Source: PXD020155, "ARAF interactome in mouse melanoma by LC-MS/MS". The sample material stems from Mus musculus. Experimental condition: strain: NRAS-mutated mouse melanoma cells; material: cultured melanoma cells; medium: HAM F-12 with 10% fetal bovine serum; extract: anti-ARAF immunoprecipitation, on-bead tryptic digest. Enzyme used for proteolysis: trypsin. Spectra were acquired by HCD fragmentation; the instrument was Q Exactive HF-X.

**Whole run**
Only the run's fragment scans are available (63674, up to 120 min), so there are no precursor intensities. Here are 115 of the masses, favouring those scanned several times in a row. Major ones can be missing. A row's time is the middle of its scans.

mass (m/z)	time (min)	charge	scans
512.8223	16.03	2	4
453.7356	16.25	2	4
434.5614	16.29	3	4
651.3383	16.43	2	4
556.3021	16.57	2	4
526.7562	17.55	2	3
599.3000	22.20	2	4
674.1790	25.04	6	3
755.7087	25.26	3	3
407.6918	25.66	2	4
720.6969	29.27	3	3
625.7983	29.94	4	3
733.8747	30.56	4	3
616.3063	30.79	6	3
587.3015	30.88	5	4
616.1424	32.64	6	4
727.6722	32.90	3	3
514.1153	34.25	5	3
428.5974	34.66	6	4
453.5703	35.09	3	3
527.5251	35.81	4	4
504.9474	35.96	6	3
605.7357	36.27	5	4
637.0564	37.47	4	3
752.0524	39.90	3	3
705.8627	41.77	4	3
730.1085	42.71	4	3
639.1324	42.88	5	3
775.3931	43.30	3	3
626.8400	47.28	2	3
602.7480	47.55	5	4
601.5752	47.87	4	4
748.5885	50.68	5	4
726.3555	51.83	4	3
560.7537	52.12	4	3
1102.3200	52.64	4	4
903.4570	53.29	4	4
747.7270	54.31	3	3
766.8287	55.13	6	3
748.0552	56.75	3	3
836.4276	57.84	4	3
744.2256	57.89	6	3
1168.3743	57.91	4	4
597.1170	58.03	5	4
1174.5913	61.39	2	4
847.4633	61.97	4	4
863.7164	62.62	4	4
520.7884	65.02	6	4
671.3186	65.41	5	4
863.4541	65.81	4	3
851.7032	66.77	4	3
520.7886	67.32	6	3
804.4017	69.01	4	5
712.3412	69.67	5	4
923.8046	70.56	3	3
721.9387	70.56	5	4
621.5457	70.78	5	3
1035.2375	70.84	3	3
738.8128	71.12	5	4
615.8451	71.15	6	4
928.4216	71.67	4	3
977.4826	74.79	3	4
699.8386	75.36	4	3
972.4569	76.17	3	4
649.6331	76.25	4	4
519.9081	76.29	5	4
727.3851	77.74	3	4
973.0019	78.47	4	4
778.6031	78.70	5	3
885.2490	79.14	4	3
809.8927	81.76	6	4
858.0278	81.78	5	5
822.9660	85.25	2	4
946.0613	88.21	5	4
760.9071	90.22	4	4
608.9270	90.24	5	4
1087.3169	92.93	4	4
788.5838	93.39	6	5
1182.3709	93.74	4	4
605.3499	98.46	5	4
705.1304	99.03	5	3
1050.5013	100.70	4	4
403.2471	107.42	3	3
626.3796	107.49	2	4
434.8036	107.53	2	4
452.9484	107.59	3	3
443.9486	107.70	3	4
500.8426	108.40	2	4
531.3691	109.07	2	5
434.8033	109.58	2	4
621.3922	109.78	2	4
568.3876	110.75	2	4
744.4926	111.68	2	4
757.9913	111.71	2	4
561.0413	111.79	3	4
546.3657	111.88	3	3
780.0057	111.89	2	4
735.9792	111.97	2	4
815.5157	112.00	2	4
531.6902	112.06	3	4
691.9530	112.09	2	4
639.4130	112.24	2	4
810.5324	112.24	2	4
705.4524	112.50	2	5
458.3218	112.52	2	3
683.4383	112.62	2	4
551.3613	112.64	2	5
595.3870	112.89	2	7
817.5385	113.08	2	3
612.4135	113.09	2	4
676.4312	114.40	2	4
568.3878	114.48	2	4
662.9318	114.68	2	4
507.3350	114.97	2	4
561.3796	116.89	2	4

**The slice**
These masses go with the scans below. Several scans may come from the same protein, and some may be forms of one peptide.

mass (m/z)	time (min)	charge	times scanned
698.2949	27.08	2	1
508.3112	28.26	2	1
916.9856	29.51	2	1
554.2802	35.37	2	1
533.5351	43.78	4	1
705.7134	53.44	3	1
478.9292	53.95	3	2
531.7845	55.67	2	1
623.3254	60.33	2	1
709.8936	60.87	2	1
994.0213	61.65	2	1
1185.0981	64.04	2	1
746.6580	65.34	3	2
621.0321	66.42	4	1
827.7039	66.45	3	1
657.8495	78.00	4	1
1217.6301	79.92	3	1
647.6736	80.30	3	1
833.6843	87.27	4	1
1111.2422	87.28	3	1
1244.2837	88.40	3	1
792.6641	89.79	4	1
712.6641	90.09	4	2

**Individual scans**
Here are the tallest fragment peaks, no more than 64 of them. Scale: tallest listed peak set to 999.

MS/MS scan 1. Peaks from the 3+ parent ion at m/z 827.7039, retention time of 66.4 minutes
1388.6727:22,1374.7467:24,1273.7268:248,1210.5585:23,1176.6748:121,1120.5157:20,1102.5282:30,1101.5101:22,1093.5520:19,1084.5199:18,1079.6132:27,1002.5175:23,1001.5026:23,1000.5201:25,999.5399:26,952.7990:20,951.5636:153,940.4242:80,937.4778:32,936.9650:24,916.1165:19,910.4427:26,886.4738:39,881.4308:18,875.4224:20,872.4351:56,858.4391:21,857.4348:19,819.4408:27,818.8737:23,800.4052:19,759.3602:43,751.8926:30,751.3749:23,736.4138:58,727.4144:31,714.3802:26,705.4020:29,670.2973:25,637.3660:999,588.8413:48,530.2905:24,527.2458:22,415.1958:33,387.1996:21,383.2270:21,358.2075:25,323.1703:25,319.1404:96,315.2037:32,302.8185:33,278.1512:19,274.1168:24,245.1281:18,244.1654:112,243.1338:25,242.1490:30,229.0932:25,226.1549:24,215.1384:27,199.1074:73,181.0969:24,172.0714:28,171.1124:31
Peaks accounted for: 278.1512 = y2; 910.4427 = y7; 1210.5585 = y9; 940.4242 = y14++; 243.1338 = b2; 215.1384 = a2
Ranked matches:
* LENNMPFFYDYHFNENKMK (very likely)

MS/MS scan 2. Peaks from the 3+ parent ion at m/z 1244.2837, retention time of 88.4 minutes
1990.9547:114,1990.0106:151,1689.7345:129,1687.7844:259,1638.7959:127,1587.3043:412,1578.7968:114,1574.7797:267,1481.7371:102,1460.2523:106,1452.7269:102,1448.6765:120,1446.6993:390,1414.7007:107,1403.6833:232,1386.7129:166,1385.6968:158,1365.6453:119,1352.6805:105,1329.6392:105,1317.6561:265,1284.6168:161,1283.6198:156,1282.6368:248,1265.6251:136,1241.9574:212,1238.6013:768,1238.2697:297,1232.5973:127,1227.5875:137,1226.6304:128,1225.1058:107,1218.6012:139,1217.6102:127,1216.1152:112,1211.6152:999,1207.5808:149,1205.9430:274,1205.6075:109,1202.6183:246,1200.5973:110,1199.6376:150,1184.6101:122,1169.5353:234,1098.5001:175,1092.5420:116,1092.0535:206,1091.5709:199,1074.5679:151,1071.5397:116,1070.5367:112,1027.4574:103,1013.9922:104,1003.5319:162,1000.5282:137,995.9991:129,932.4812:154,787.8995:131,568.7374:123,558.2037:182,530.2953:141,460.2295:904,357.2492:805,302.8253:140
Peaks accounted for: no ion series assigned
Ranked matches: no reliable match

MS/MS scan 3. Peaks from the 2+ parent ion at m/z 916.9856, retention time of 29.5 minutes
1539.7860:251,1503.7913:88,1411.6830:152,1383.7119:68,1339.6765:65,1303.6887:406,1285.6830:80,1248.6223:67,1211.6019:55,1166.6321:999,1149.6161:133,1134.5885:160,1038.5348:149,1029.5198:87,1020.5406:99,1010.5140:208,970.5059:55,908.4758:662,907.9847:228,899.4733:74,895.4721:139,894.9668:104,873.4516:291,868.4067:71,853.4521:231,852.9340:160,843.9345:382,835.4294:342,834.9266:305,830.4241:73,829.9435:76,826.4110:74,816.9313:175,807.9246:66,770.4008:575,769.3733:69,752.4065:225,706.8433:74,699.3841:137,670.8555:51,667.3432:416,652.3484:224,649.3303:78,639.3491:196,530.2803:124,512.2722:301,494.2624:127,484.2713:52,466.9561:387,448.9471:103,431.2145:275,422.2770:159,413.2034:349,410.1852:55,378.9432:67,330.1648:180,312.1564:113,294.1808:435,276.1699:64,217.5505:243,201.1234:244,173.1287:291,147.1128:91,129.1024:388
Peaks accounted for: 147.1128 = y1; 294.1808 = y2; 422.2770 = y3; 699.3841 = y5; 970.5059 = y7; 1166.6321 = y9; 1303.6887 = y10; 652.3484 = y10++; 1503.7913 = y12; 752.4065 = y12++; 816.9313 = y13++; 201.1234 = b2; 330.1648 = b3; 431.2145 = b4; 530.2803 = b5; 667.3432 = b6; 1134.5885 = b10; 1248.6223 = b11; 1411.6830 = b12; 1539.7860 = b13; 770.4008 = b13++; 843.9345 = b14++; 129.1024 = y1-H2O; 276.1699 = y2-H2O; 1149.6161 = y9-NH3; 1285.6830 = y10-H2O; 807.9246 = y13-H2O++; 312.1564 = b3-H2O; 413.2034 = b4-H2O; 512.2722 = b5-H2O; 649.3303 = b6-H2O; 834.9266 = b14-H2O++; 835.4294 = b14-NH3++; 173.1287 = a2; 639.3491 = a6; 907.9847 = prec-H2O++; 908.4758 = prec-NH3++
Ranked matches:
* TVETVHPVRDNYKFK (near certain)

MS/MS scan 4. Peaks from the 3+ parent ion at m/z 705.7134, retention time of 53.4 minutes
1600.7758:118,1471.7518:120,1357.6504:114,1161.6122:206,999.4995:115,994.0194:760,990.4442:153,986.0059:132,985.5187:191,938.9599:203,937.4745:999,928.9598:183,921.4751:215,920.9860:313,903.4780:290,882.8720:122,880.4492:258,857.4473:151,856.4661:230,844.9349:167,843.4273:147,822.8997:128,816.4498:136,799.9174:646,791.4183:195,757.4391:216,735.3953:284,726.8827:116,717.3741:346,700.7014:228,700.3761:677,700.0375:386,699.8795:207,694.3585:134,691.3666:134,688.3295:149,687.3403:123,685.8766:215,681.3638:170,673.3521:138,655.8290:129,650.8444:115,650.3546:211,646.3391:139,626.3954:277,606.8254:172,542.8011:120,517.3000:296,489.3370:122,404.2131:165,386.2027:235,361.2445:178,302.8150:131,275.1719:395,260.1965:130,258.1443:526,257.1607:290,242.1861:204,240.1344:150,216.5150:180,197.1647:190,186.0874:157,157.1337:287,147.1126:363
Peaks accounted for: 147.1126 = y1; 275.1719 = y2; 404.2131 = y3; 517.3000 = y4; 646.3391 = y5; 717.3741 = y6; 816.4498 = y7; 903.4780 = y8; 844.9349 = y14++; 880.4492 = y15++; 937.4745 = y16++; 994.0194 = y17++; 242.1861 = b2; 687.3403 = b6; 542.8011 = b9++; 606.8254 = b10++; 650.3546 = b11++; 699.8795 = b12++; 735.3953 = b13++; 799.9174 = b14++; 856.4661 = b15++; 920.9860 = b16++; 257.1607 = y2-H2O; 258.1443 = y2-NH3; 386.2027 = y3-H2O; 928.9598 = y16-NH3++; 985.5187 = y17-NH3++; 691.3666 = b12-NH3++; 726.8827 = b13-NH3++; 791.4183 = b14-NH3++; 700.0375 = prec-NH3+++; 186.0874 = internal NA; 700.3761 = prec-NH3+++ isotope
Ranked matches:
* KLNAMERQLQSVAELEQK (near certain)
Probable second peptide in the scan: ALKGQYNFDHPDAFDNDLMHKTLK, 4+, precursor 705.35. Ions: 260.1965 = y2; 361.2445 = y3; 489.3370 = y4; 626.3954 = y5; 757.4391 = y6

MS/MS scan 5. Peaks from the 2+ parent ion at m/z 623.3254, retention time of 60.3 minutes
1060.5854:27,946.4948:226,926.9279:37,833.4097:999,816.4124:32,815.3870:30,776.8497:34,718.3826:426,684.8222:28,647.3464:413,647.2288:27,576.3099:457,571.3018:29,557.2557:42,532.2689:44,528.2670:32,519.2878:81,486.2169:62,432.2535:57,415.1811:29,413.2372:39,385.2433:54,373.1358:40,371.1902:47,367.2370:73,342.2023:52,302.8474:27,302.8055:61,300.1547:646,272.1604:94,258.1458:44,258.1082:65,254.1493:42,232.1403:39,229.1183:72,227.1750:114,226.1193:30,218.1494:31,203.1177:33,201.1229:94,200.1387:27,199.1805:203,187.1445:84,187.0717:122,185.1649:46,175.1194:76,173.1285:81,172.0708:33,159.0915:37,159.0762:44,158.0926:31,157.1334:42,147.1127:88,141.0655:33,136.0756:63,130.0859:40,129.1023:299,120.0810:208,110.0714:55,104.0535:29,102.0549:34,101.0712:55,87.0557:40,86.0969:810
Peaks accounted for: 175.1194 = y1; 232.1403 = y2; 432.2535 = y4; 519.2878 = y5; 576.3099 = y6; 647.3464 = y7; 718.3826 = y8; 833.4097 = y9; 946.4948 = y10; 187.0717 = b2; 300.1547 = b3; 413.2372 = b4; 528.2670 = b5; 158.0926 = y1-NH3; 159.0762 = a2; 272.1604 = a3; 385.2433 = a4; 173.1285 = internal SL-CO; 199.1805 = internal LI-CO; 201.1229 = internal SL; 227.1750 = internal LI; 229.1183 = internal DL; 258.1082 = internal DAA; 258.1458 = internal SLG; 342.2023 = internal DLI; 371.1902 = internal IDAA; 86.0969 = imm(L/I)
Ranked matches:
* ADLIDAAGSSLGR (near certain)

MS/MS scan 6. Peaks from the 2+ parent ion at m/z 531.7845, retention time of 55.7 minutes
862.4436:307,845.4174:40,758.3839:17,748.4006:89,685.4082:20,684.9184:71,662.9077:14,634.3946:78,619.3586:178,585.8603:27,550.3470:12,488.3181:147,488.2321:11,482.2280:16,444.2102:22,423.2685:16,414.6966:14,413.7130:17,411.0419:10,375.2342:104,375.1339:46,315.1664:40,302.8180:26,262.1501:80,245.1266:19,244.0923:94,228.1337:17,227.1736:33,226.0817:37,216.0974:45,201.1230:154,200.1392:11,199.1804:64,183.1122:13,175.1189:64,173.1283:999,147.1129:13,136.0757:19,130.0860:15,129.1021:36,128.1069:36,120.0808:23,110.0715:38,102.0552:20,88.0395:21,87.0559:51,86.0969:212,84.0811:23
Peaks accounted for: 175.1189 = y1; 262.1501 = y2; 375.2342 = y3; 488.3181 = y4; 619.3586 = y5; 748.4006 = y6; 862.4436 = y7; 201.1230 = b2; 315.1664 = b3; 444.2102 = b4; 245.1266 = y2-NH3; 845.4174 = y7-NH3; 183.1122 = b2-H2O; 173.1283 = a2; 199.1804 = internal LL-CO; 200.1392 = internal IN-CO; 216.0974 = internal NE-CO; 226.0817 = internal NE-H2O; 227.1736 = internal LL; 228.1337 = internal IN; 244.0923 = internal NE; 375.1339 = internal NEM; 86.0969 = imm(L/I); 87.0559 = imm(N); 102.0552 = imm(E)
Ranked matches:
* SINEMLLSR (near certain)

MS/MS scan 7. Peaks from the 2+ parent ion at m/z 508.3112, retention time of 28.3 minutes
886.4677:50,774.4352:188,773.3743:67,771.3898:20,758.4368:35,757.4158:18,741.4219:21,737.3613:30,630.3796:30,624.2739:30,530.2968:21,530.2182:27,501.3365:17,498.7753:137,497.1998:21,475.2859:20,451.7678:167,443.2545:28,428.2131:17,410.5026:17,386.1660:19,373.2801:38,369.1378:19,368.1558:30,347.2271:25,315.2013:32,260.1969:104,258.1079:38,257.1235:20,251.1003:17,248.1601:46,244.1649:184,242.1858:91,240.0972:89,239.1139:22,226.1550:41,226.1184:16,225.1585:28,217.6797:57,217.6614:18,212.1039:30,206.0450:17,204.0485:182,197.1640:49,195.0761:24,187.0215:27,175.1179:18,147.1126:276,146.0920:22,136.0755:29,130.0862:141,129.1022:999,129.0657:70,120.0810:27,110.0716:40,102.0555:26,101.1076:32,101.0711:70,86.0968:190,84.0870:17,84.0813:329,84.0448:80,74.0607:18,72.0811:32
Peaks accounted for: 147.1126 = y1; 248.1601 = y2; 347.2271 = y3; 475.2859 = y4; 774.4352 = y7; 451.7678 = y8++; 242.1858 = b2; 129.1022 = y1-H2O; 130.0862 = y1-NH3; 443.2545 = y8-NH3++; 225.1585 = b2-NH3; 428.2131 = internal GLEQ; 72.0811 = imm(V); 74.0607 = imm(T); 84.0448 = imm(E-H2O); 84.0813 = imm(K-NH3); 86.0968 = imm(L/I); 101.0711 = imm(Q); 101.1076 = imm(K); 102.0555 = imm(E)
Ranked matches:
* LKGLEQVTK (near certain)

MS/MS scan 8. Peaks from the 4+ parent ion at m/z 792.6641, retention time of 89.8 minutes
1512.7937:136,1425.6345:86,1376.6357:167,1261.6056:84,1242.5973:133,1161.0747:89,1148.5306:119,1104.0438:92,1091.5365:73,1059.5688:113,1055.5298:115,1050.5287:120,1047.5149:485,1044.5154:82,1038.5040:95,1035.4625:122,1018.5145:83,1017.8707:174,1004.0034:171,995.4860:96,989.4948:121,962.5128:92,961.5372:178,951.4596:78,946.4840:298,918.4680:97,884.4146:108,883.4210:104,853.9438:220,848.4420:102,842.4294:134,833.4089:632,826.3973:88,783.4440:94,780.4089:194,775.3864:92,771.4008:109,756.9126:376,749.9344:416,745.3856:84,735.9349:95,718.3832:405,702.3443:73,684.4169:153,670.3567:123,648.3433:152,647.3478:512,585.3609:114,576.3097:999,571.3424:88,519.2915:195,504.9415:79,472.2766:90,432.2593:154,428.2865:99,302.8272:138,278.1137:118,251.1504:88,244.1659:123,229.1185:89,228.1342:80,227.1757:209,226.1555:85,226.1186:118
Compared with scan 5, this peptide measures about 1921.99 Da heavier. The peaks in common include scan 5's y4, y5, y6, y7, y8, y9 and y10.
Peaks accounted for: 432.2593 = y4; 519.2915 = y5; 576.3097 = y6; 647.3478 = y7; 718.3832 = y8; 833.4089 = y9; 946.4840 = y10; 1059.5688 = y11; 780.4089 = y16++; 853.9438 = y17++; 1004.0034 = y20++; 1047.5149 = y21++; 1104.0438 = y22++; 1161.0747 = y23++; 1242.5973 = y24++; 227.1757 = b2; 472.2766 = b5; 585.3609 = b6; 961.5372 = b9; 771.4008 = y16-H2O++; 995.4860 = y20-NH3++; 1038.5040 = y21-H2O++; 228.1342 = internal NI; 229.1185 = internal DL; 278.1137 = internal YN
Ranked matches:
* ILASSLVYNISDGQFASRADLIDAAGSSLGR (near certain)

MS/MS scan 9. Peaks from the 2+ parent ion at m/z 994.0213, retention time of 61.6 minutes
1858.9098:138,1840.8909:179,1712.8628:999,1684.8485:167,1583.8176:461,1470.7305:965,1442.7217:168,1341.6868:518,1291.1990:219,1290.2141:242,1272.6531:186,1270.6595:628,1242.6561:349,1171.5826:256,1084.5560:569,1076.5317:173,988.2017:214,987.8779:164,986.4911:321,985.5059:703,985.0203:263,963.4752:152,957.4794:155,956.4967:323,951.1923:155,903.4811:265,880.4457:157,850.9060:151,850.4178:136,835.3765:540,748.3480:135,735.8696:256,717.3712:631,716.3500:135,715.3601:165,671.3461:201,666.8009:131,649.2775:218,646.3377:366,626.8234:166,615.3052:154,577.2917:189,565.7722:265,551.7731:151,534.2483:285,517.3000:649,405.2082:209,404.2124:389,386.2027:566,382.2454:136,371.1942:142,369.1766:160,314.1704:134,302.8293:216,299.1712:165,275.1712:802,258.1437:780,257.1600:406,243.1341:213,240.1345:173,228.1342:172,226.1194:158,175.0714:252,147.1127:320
Against scan 4, this peptide measures about 128.09 Da lighter. Shared peaks include that scan's y1, y2, y3, y4, y5, y6, y8 and y15++. Moved by the same mass, divided by the ion's charge: that scan's b13++ to 671.3461 (b12++ here), b14++ to 735.8696 (b13++ here).
Peaks accounted for: 147.1127 = y1; 275.1712 = y2; 404.2124 = y3; 517.3000 = y4; 646.3377 = y5; 717.3712 = y6; 903.4811 = y8; 880.4457 = y15++; 228.1342 = b2; 299.1712 = b3; 715.3601 = b6; 956.4967 = b8; 1084.5560 = b9; 1171.5826 = b10; 1270.6595 = b11; 1341.6868 = b12; 671.3461 = b12++; 1470.7305 = b13; 735.8696 = b13++; 1583.8176 = b14; 1712.8628 = b15; 1840.8909 = b16; 257.1600 = y2-H2O; 258.1437 = y2-NH3; 386.2027 = y3-H2O; 577.2917 = b10-H2O++; 626.8234 = b11-H2O++; 1242.6561 = a11; 985.0203 = prec-H2O++; 985.5059 = prec-NH3++; 243.1341 = internal EL; 314.1704 = internal AEL; 371.1942 = internal LEQ
Ranked matches:
* LNAMERQLQSVAELEQK (near certain)

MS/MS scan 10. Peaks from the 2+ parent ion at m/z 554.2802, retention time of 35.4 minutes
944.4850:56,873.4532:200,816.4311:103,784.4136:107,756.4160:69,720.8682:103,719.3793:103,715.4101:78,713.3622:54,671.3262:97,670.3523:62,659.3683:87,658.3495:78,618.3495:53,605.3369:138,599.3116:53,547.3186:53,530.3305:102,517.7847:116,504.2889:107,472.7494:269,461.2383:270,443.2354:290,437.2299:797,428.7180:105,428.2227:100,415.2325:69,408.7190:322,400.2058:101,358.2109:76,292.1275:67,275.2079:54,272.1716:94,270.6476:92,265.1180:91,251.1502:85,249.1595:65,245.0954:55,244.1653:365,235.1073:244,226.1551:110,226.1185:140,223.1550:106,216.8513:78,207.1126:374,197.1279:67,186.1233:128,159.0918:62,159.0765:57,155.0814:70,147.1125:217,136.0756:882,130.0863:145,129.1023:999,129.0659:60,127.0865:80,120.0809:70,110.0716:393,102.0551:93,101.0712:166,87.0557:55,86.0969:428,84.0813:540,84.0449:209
Peaks accounted for: 147.1125 = y1; 504.2889 = y4; 605.3369 = y5; 719.3793 = y6; 816.4311 = y7; 408.7190 = y7++; 873.4532 = y8; 437.2299 = y8++; 944.4850 = y9; 472.7494 = y9++; 235.1073 = b2; 292.1275 = b3; 129.1023 = y1-H2O; 130.0863 = y1-NH3; 400.2058 = y7-NH3++; 428.2227 = y8-H2O++; 428.7180 = y8-NH3++; 207.1126 = a2; 226.1185 = internal AGP; 84.0813 = imm(K-NH3); 87.0557 = imm(N); 136.0756 = imm(Y)
Ranked matches:
* YAGPNTNSRK (near certain)

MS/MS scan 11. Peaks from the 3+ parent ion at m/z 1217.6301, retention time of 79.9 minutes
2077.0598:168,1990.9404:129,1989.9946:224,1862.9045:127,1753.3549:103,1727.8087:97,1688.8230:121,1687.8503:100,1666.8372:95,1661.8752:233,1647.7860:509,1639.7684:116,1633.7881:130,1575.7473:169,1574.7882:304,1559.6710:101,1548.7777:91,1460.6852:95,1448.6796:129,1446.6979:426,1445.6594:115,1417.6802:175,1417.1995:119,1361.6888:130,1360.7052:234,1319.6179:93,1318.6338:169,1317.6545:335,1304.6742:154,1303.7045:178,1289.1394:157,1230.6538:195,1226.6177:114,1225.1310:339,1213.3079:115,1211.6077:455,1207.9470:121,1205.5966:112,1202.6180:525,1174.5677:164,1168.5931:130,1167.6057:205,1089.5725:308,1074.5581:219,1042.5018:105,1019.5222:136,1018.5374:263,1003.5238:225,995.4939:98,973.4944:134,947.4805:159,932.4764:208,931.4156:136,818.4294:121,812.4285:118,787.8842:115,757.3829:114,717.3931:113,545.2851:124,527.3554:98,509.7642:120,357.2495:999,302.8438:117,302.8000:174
Peaks accounted for: 357.2495 = y3; 527.3554 = y5; 717.3931 = y7; 818.4294 = y8; 932.4764 = y9; 1003.5238 = y10; 1074.5581 = y11; 1202.6180 = y12; 1317.6545 = y13; 1446.6979 = y14; 1574.7882 = y15; 787.8842 = y15++; 1687.8503 = y16; 1989.9946 = y19; 995.4939 = y19++; 1174.5677 = y23++; 947.4805 = b9; 1018.5374 = b10; 509.7642 = b10++; 1089.5725 = b11; 545.2851 = b11++; 1303.7045 = b13; 1360.7052 = b14; 1548.7777 = b16; 1661.8752 = b17; 2077.0598 = b21; 1167.6057 = b23++; 1225.1310 = b24++; 1289.1394 = b25++; 1417.1995 = b28++; 1647.7860 = b33++; 973.4944 = b20-H2O++; 1211.6077 = prec-H2O+++
Ranked matches:
* YRASPSATLAALTGSTISNTLKEDQAANTSCGLPLK (near certain)

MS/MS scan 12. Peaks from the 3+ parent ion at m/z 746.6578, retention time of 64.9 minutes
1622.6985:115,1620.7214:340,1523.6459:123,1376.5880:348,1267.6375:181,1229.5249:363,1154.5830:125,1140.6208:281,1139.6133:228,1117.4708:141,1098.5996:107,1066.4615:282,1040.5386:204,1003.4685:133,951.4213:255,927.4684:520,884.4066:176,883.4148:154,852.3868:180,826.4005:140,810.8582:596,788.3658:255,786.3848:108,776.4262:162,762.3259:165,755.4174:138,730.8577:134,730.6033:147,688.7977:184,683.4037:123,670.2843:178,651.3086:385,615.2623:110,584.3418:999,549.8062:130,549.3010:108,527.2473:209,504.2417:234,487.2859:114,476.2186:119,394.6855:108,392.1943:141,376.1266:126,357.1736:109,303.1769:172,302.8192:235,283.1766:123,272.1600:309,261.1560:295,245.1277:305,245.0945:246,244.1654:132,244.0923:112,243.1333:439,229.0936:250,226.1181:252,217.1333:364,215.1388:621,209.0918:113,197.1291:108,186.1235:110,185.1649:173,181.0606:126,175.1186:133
Peaks accounted for: 261.1560 = y2; 504.2417 = y4; 651.3086 = y5; 788.3658 = y6; 394.6855 = y6++; 951.4213 = y7; 476.2186 = y7++; 1066.4615 = y8; 1229.5249 = y9; 615.2623 = y9++; 1376.5880 = y10; 688.7977 = y10++; 1523.6459 = y11; 762.3259 = y11++; 1620.7214 = y12; 810.8582 = y12++; 243.1333 = b2; 357.1736 = b3; 215.1388 = a2; 376.1266 = internal NNM(+15.99); 392.1943 = internal PFF; 670.2843 = internal PFFYD
Ranked matches:
* LENNM(+15.99)PFFYDYHFNENK (near certain)
Probable second peptide in the scan: SAILEATPKEVPM(+15.99)VAVPPVGSK, 3+, precursor 746.08. Ions: 272.1600 = b3; 487.2859 = y5; 584.3418 = y6; 683.4037 = y7

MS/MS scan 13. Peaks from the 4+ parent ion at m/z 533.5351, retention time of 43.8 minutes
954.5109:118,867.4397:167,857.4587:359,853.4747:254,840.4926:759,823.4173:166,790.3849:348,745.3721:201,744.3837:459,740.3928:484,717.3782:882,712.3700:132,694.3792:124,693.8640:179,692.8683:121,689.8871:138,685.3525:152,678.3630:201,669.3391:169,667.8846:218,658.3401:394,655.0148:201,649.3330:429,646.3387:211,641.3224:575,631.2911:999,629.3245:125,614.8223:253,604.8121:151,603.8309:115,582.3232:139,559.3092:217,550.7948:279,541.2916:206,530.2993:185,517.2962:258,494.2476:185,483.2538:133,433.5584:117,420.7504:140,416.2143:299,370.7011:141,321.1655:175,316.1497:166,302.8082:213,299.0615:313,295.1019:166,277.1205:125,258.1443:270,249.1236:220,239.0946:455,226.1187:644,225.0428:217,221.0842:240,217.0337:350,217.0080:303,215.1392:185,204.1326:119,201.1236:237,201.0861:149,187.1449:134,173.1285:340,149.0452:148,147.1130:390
Relative to scan 4, the neutral mass is about 15.99 Da heavier. Recurring here: that scan's y1, y4, y5 and y6. Shifted by that mass, divided by the ion's charge: scan 4's b9++ to 550.7948, b10++ to 614.8223, b11++ to 658.3401.
Peaks accounted for: 147.1130 = y1; 517.2962 = y4; 646.3387 = y5; 717.3782 = y6; 494.2476 = b8++; 550.7948 = b9++; 614.8223 = b10++; 658.3401 = b11++; 258.1443 = y2-NH3; 649.3330 = b11-H2O++
Ranked matches:
* KLNAM(+15.99)ERQLQSVAELEQK (very likely)

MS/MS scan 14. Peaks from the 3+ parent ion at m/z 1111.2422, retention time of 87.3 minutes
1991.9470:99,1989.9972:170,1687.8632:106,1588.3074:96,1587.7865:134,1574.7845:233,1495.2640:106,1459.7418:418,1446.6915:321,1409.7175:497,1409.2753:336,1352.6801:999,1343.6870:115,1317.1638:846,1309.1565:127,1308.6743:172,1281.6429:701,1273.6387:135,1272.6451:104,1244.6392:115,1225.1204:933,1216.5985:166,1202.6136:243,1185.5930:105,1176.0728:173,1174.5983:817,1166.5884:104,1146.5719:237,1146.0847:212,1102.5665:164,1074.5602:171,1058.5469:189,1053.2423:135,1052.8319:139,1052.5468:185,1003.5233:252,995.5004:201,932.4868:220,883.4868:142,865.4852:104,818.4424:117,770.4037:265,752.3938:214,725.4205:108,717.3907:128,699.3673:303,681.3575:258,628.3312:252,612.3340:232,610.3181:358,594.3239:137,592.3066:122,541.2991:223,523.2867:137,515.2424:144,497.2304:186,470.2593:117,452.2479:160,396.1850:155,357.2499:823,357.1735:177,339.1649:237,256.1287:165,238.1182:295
Compared with scan 11, the neutral mass is about 319.16 Da lighter. The peaks in common include scan 11's y10, y11, y12, y14, y15, y16, y19 and y19++. Moved by the same mass: scan 11's b9 to 628.3312 (b7 here), b10 to 699.3673 (b8 here), b11 to 770.4037 (b9 here).
Peaks accounted for: 357.2499 = y3; 717.3907 = y7; 818.4424 = y8; 932.4868 = y9; 1003.5233 = y10; 1074.5602 = y11; 1202.6136 = y12; 1446.6915 = y14; 1574.7845 = y15; 1687.8632 = y16; 1989.9972 = y19; 995.5004 = y19++; 1102.5665 = y21++; 1146.0847 = y22++; 1174.5983 = y23++; 1225.1204 = y24++; 1281.6429 = y25++; 1317.1638 = y26++; 1352.6801 = y27++; 1459.7418 = y29++; 1495.2640 = y30++; 1058.5469 = y32+++; 256.1287 = b3; 515.2424 = b6; 628.3312 = b7; 699.3673 = b8; 770.4037 = b9; 883.4868 = b10; 1185.5930 = y12-NH3; 1216.5985 = y24-NH3++; 1272.6451 = y25-H2O++; 1308.6743 = y26-NH3++; 1343.6870 = y27-H2O++; 238.1182 = b3-H2O; 396.1850 = b5-H2O; 497.2304 = b6-H2O; 610.3181 = b7-H2O; 681.3575 = b8-H2O; 752.3938 = b9-H2O; 865.4852 = b10-H2O; 357.1735 = internal PSAT; 470.2593 = internal PSATL; 541.2991 = internal PSATLA
Ranked matches:
* ASPSATLAALTGSTISNTLKEDQAANTSCGLPLK (near certain)

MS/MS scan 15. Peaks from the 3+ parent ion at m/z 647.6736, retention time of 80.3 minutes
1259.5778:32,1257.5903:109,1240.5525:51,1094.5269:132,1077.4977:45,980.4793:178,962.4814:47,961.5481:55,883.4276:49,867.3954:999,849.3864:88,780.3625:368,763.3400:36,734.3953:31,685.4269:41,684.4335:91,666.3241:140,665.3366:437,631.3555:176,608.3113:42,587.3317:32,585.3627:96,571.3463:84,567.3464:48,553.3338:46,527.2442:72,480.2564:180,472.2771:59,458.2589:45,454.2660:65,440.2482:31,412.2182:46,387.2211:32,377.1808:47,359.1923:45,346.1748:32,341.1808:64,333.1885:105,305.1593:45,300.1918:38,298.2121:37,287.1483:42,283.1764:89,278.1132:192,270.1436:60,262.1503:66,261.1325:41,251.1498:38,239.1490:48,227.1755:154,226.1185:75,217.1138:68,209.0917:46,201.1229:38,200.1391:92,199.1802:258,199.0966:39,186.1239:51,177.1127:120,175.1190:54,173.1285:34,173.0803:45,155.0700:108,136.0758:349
Compared with scan 8, this peptide measures about 1226.63 Da lighter. The peaks in common include scan 8's b2, b5 and b6.
Peaks accounted for: 175.1190 = y1; 262.1503 = y2; 333.1885 = y3; 480.2564 = y4; 608.3113 = y5; 665.3366 = y6; 780.3625 = y7; 867.3954 = y8; 980.4793 = y9; 1094.5269 = y10; 1257.5903 = y11; 227.1755 = b2; 298.2121 = b3; 472.2771 = b5; 585.3627 = b6; 684.4335 = b7; 763.3400 = y7-NH3; 849.3864 = y8-H2O; 1077.4977 = y10-NH3; 1240.5525 = y11-NH3; 454.2660 = b5-H2O; 567.3464 = b6-H2O; 199.1802 = a2; 173.1285 = internal SL-CO; 201.1229 = internal SL; 278.1132 = internal YN; 300.1918 = internal SLV; 359.1923 = internal LASS; 377.1808 = internal VYN; 387.2211 = internal SSLV; 136.0758 = imm(Y)
Ranked matches:
* ILASSLVYNISDGQFASR (near certain)

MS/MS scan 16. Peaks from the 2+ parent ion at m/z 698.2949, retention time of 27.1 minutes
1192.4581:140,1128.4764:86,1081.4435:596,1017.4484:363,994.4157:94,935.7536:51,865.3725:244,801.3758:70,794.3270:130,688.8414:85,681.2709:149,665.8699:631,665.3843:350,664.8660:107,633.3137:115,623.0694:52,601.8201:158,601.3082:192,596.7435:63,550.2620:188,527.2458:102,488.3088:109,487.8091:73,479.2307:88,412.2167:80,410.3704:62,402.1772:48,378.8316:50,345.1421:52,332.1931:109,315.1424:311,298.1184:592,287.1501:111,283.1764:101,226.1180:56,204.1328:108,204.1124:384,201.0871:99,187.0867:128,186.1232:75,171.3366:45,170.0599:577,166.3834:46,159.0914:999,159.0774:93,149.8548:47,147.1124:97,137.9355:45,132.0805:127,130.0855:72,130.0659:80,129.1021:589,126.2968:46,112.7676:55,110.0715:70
Peaks accounted for: 147.1124 = y1; 204.1328 = y2; 332.1931 = y3; 479.2307 = y4; 550.2620 = y5; 794.3270 = y7; 865.3725 = y8; 994.4157 = y9; 1081.4435 = y10; 315.1424 = b2; 402.1772 = b3; 1192.4581 = b10; 129.1021 = y1-H2O; 130.0855 = y1-NH3; 186.1232 = y2-H2O; 801.3758 = y8-CH4SO; 1017.4484 = y10-CH4SO; 596.7435 = y11-NH3++; 298.1184 = b2-NH3; 287.1501 = a2; 201.0871 = internal EA; 345.1421 = internal QSE; 159.0914 = imm(W)
Ranked matches:
* WQSEAEDAM(+15.99)QGK (near certain)

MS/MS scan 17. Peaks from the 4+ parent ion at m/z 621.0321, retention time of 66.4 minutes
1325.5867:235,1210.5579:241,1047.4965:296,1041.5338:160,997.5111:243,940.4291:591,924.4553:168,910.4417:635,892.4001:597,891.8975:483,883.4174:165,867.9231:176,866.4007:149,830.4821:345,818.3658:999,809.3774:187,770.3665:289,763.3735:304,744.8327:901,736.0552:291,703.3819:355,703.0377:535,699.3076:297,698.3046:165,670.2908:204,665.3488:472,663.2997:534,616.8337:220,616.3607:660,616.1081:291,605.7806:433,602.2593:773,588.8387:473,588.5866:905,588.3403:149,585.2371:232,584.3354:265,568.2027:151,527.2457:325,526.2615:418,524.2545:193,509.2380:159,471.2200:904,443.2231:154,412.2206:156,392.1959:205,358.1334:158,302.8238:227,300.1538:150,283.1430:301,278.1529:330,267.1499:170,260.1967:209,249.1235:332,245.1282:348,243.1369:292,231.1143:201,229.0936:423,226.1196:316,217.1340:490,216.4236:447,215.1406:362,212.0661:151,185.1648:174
The same neutral mass as scan 1, at another charge and at about the same time. Recurring here: scan 1's b2, y2, y7, y9 and y14++.
Peaks accounted for: 278.1529 = y2; 763.3735 = y6; 910.4417 = y7; 1047.4965 = y8; 524.2545 = y8++; 1210.5579 = y9; 605.7806 = y9++; 1325.5867 = y10; 663.2997 = y10++; 744.8327 = y11++; 818.3658 = y12++; 891.8975 = y13++; 940.4291 = y14++; 243.1369 = b2; 471.2200 = b4; 602.2593 = b5; 699.3076 = b6; 585.2371 = b5-NH3; 215.1406 = a2; 443.2231 = a4; 217.1340 = internal PF-CO; 229.0936 = internal NN; 245.1282 = internal PF; 358.1334 = internal ENN; 392.1959 = internal PFF; 892.4001 = y13++ isotope
Ranked matches:
* LENNMPFFYDYHFNENKMK (near certain)

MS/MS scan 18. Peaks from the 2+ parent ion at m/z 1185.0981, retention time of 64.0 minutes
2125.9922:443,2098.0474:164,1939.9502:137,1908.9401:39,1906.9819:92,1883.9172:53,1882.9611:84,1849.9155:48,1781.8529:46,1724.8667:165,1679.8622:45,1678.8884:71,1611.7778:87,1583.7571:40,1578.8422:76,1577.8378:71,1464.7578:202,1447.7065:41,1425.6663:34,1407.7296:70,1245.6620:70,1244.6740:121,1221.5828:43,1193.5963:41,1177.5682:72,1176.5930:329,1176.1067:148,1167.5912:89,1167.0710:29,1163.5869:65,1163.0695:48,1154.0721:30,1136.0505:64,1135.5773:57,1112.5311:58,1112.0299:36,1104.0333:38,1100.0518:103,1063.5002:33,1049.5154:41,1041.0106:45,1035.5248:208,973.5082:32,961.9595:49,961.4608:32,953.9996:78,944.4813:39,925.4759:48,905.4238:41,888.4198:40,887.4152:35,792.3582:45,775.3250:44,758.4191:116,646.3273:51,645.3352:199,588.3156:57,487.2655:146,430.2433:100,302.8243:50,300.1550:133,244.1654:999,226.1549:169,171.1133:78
Peaks accounted for: 244.1654 = y2; 430.2433 = y3; 487.2655 = y4; 588.3156 = y5; 645.3352 = y6; 758.4191 = y7; 1244.6740 = y12; 1407.7296 = y13; 1464.7578 = y14; 1577.8378 = y15; 1678.8884 = y16; 925.4759 = y18++; 1906.9819 = y19; 953.9996 = y19++; 1035.5248 = y20++; 1100.0518 = y21++; 1135.5773 = y22++; 171.1133 = b2; 300.1550 = b3; 792.3582 = b8; 905.4238 = b9; 1425.6663 = b14; 1611.7778 = b16; 1724.8667 = b17; 1781.8529 = b18; 1882.9611 = b19; 1939.9502 = b20; 2125.9922 = b21; 1063.5002 = b21++; 1112.0299 = b22++; 226.1549 = y2-H2O; 1447.7065 = y14-NH3; 775.3250 = b8-NH3; 887.4152 = b9-H2O; 888.4198 = b9-NH3; 961.4608 = b20-H2O++; 961.9595 = b20-NH3++; 2098.0474 = a21; 1176.1067 = prec-H2O++; 1176.5930 = prec-NH3++; 1112.5311 = b22++ isotope; 1578.8422 = y15 isotope
Ranked matches:
* VAEYGGNTLGYGSRSVLGTGWPK (near certain)

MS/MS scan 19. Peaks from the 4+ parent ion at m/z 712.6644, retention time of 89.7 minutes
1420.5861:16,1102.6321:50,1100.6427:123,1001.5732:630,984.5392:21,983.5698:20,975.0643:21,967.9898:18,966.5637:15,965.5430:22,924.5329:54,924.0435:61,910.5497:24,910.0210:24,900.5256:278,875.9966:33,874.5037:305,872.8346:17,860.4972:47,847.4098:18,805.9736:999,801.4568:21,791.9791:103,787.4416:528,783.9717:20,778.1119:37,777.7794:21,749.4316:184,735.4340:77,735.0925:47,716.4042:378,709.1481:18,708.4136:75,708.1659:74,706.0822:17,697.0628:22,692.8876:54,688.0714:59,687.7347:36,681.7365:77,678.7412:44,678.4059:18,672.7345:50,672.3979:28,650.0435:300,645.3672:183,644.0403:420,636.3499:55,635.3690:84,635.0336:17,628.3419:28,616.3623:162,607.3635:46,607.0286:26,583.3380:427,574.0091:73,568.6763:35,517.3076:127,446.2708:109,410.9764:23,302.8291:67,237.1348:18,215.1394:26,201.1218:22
Peaks accounted for: 446.2708 = y4; 517.3076 = y5; 645.3672 = y6; 716.4042 = y7; 787.4416 = y8; 900.5256 = y9; 1001.5732 = y10; 1100.6427 = y11; 215.1394 = b2; 801.4568 = b7; 636.3499 = b11++; 692.8876 = b12++; 749.4316 = b13++; 805.9736 = b14++; 874.5037 = b15++; 583.3380 = b15+++; 924.0435 = b16++; 616.3623 = b16+++; 650.0435 = b17+++; 687.7347 = b18+++; 735.0925 = b20+++; 777.7794 = b21+++; 628.3419 = y6-NH3; 983.5698 = y10-H2O; 984.5392 = y10-NH3; 708.1659 = prec-H2O++++; 708.4136 = prec-NH3++++; 201.1218 = internal SL; 237.1348 = internal HV; 688.0714 = b18+++ isotope; 778.1119 = b21+++ isotope
Ranked matches:
* TLVRSLMNRAELLLHVTIAAQAGLTR (near certain)

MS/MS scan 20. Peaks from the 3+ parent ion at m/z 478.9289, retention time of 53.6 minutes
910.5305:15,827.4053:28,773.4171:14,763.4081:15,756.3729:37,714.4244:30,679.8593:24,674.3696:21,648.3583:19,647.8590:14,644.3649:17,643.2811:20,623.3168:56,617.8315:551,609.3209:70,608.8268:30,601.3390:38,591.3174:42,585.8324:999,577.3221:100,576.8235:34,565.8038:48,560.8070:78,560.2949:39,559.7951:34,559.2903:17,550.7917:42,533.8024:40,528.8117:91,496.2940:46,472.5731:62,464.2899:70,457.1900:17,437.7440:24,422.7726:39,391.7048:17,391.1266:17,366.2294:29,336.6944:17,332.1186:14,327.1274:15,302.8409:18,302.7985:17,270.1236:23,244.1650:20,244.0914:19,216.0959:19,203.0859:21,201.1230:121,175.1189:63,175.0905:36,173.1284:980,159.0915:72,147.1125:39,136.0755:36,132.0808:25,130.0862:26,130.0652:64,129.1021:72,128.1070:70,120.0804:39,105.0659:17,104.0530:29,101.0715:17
Peaks accounted for: 175.1189 = y1; 366.2294 = y6++; 422.7726 = y7++; 496.2940 = y8++; 560.8070 = y9++; 617.8315 = y10++; 674.3696 = y11++; 201.1230 = b2; 601.3390 = y5-NH3; 714.4244 = y6-NH3; 464.2899 = y8-CH4SO++; 528.8117 = y9-CH4SO++; 585.8324 = y10-CH4SO++; 608.8268 = y10-H2O++; 609.3209 = y10-NH3++; 173.1284 = a2; 216.0959 = internal NE-CO; 244.0914 = internal NE; 391.1266 = internal NEM(+15.99); 104.0530 = imm(M)
Ranked matches:
* SINEM(+15.99)LLSRLSR (near certain)

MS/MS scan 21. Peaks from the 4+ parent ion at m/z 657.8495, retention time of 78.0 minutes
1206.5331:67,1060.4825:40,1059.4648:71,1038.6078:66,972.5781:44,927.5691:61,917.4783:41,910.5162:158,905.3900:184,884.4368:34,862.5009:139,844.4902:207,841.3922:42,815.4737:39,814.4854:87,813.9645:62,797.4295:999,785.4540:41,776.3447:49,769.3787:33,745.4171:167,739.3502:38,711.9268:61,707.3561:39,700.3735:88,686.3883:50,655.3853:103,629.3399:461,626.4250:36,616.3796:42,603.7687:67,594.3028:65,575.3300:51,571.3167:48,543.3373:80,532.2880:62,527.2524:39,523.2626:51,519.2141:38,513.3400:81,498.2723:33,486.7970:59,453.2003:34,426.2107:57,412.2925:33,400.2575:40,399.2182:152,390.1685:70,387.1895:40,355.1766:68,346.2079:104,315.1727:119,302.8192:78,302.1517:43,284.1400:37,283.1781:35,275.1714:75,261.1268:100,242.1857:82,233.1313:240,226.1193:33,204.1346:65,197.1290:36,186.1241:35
Peaks accounted for: 204.1346 = y2; 275.1714 = y3; 346.2079 = y4; 532.2880 = y5; 629.3399 = y6; 315.1727 = y6++; 700.3735 = y7; 797.4295 = y8; 399.2182 = y8++; 910.5162 = y9; 1038.6078 = y10; 655.3853 = y13++; 711.9268 = y14++; 785.4540 = y15++; 813.9645 = y16++; 862.5009 = y17++; 575.3300 = y17+++; 261.1268 = b2; 390.1685 = b3; 519.2141 = b4; 776.3447 = b6; 905.3900 = b7; 453.2003 = b7++; 1059.4648 = b9; 1206.5331 = b10; 603.7687 = b10++; 739.3502 = b13++; 186.1241 = y2-H2O; 197.1290 = b2-CH4SO; 841.3922 = b7-CH4SO; 233.1313 = a2; 242.1857 = internal LK; 284.1400 = internal PW; 302.1517 = internal PGF; 355.1766 = internal APW; 387.1895 = internal EEK; 400.2575 = internal TGLK; 412.2925 = internal GLKI; 426.2107 = internal APWA; 523.2626 = internal PAPWA; 594.3028 = internal PAPWAA
Ranked matches:
* M(+15.99)LEEKEEPGFLTGLKIPAPWAAGK (near certain)

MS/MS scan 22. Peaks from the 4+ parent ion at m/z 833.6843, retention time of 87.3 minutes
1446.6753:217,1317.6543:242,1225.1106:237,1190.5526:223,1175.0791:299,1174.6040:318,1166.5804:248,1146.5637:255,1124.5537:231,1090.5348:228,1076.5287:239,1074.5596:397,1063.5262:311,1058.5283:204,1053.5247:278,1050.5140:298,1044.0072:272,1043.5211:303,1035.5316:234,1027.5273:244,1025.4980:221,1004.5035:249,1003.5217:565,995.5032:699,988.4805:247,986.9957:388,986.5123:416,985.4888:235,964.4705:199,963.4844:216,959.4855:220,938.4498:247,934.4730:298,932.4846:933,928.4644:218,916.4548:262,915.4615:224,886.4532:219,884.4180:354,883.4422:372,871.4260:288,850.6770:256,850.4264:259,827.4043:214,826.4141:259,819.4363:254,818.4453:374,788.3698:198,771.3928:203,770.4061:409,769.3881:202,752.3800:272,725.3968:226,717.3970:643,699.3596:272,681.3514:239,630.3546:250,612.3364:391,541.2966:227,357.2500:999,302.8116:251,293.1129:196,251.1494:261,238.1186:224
The same neutral mass as scan 14, at another charge and at about the same time. Shared peaks include scan 14's y8, y9, y10, y11, y14, y19++, y23++ and y24++.
Peaks accounted for: 357.2500 = y3; 630.3546 = y6; 717.3970 = y7; 818.4453 = y8; 932.4846 = y9; 1003.5217 = y10; 1074.5596 = y11; 1317.6543 = y13; 1446.6753 = y14; 995.5032 = y19++; 1174.6040 = y23++; 1225.1106 = y24++; 699.3596 = b8; 770.4061 = b9; 915.4615 = y9-NH3; 986.5123 = y10-NH3; 886.4532 = y17-NH3++; 986.9957 = y19-NH3++; 1043.5211 = y20-NH3++; 238.1186 = b3-H2O; 681.3514 = b8-H2O; 752.3800 = b9-H2O; 541.2966 = internal PSATLA
Ranked matches:
* ASPSATLAALTGSTISNTLKEDQAANTSCGLPLK (very likely)

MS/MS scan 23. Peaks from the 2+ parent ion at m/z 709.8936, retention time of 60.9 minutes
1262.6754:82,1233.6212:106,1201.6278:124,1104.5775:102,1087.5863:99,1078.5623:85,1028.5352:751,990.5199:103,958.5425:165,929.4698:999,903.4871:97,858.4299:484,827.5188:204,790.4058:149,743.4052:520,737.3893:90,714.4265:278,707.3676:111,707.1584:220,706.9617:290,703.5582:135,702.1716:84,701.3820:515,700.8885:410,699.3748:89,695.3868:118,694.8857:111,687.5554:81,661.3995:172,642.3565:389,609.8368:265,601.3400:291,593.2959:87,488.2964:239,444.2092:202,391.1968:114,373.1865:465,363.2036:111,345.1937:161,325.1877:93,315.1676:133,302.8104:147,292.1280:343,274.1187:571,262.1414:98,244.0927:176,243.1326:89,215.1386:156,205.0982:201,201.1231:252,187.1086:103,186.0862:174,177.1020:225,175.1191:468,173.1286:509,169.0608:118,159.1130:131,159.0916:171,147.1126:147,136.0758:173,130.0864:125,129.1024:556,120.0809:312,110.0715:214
Compared with scan 20, this peptide measures about 15.99 Da lighter. Shared peaks include scan 20's b2 and y1. Moved by the same mass, divided by the ion's charge: scan 20's y8++ to 488.2964, y10++ to 609.8368.
Peaks accounted for: 175.1191 = y1; 488.2964 = y8++; 609.8368 = y10++; 201.1231 = b2; 315.1676 = b3; 444.2092 = b4; 601.3400 = y5-NH3; 714.4265 = y6-NH3; 827.5188 = y7-NH3; 958.5425 = y8-NH3; 1087.5863 = y9-NH3; 1201.6278 = y10-NH3; 173.1286 = a2; 700.8885 = prec-H2O++; 701.3820 = prec-NH3++
Ranked matches:
* SINEMLLSRLSR (very likely)
Probable second peptide in the scan: GFSVVADTPELQR, 2+, precursor 709.87. Ions: 205.0982 = b2; 292.1280 = b3; 391.1968 = b4; 642.3565 = y5; 743.4052 = y6; 858.4299 = y7; 929.4698 = y8; 1028.5352 = y9

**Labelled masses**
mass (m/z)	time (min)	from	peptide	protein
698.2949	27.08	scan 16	WQSEAEDAM(+15.99)QGK	Hectd4
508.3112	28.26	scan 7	LKGLEQVTK	Hectd4
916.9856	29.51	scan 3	TVETVHPVRDNYKFK	Hectd4
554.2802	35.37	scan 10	YAGPNTNSRK	Hectd4
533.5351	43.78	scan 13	KLNAM(+15.99)ERQLQSVAELEQK	Hectd4
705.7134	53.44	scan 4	KLNAMERQLQSVAELEQK	Hectd4
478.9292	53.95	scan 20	SINEM(+15.99)LLSRLSR	Hectd4
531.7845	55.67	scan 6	SINEMLLSR	Hectd4
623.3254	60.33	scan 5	ADLIDAAGSSLGR	Hectd4
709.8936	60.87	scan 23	SINEMLLSRLSR	Hectd4
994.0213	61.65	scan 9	LNAMERQLQSVAELEQK	Hectd4
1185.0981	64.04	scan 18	VAEYGGNTLGYGSRSVLGTGWPK	Hectd4
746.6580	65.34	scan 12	LENNM(+15.99)PFFYDYHFNENK	Hectd4
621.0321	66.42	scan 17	LENNMPFFYDYHFNENKMK	Hectd4
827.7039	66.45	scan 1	LENNMPFFYDYHFNENKMK	Hectd4
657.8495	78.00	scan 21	M(+15.99)LEEKEEPGFLTGLKIPAPWAAGK	Hectd4
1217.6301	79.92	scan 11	YRASPSATLAALTGSTISNTLKEDQAANTSCGLPLK	Hectd4
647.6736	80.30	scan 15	ILASSLVYNISDGQFASR	Hectd4
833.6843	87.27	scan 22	ASPSATLAALTGSTISNTLKEDQAANTSCGLPLK	Hectd4
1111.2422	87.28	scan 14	ASPSATLAALTGSTISNTLKEDQAANTSCGLPLK	Hectd4
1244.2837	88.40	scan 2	unknown	-
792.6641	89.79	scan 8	ILASSLVYNISDGQFASRADLIDAAGSSLGR	Hectd4
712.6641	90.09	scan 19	TLVRSLMNRAELLLHVTIAAQAGLTR	Hectd4

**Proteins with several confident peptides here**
- Scans 1, 3, 4, 5, 6, 7, 8, 9, 10, 11, 12, 13, 14, 15, 16, 17, 18, 19, 20, 21, 22 and 23: 18 peptides of HECT domain E3 ubiquitin protein ligase 4 (Hectd4, E9Q2E4). These scans cover residues 475-522, 566-596, 960-968, 1045-1083, 1114-1146, 1373-1421 and 1470-1495 of its 4418 residues.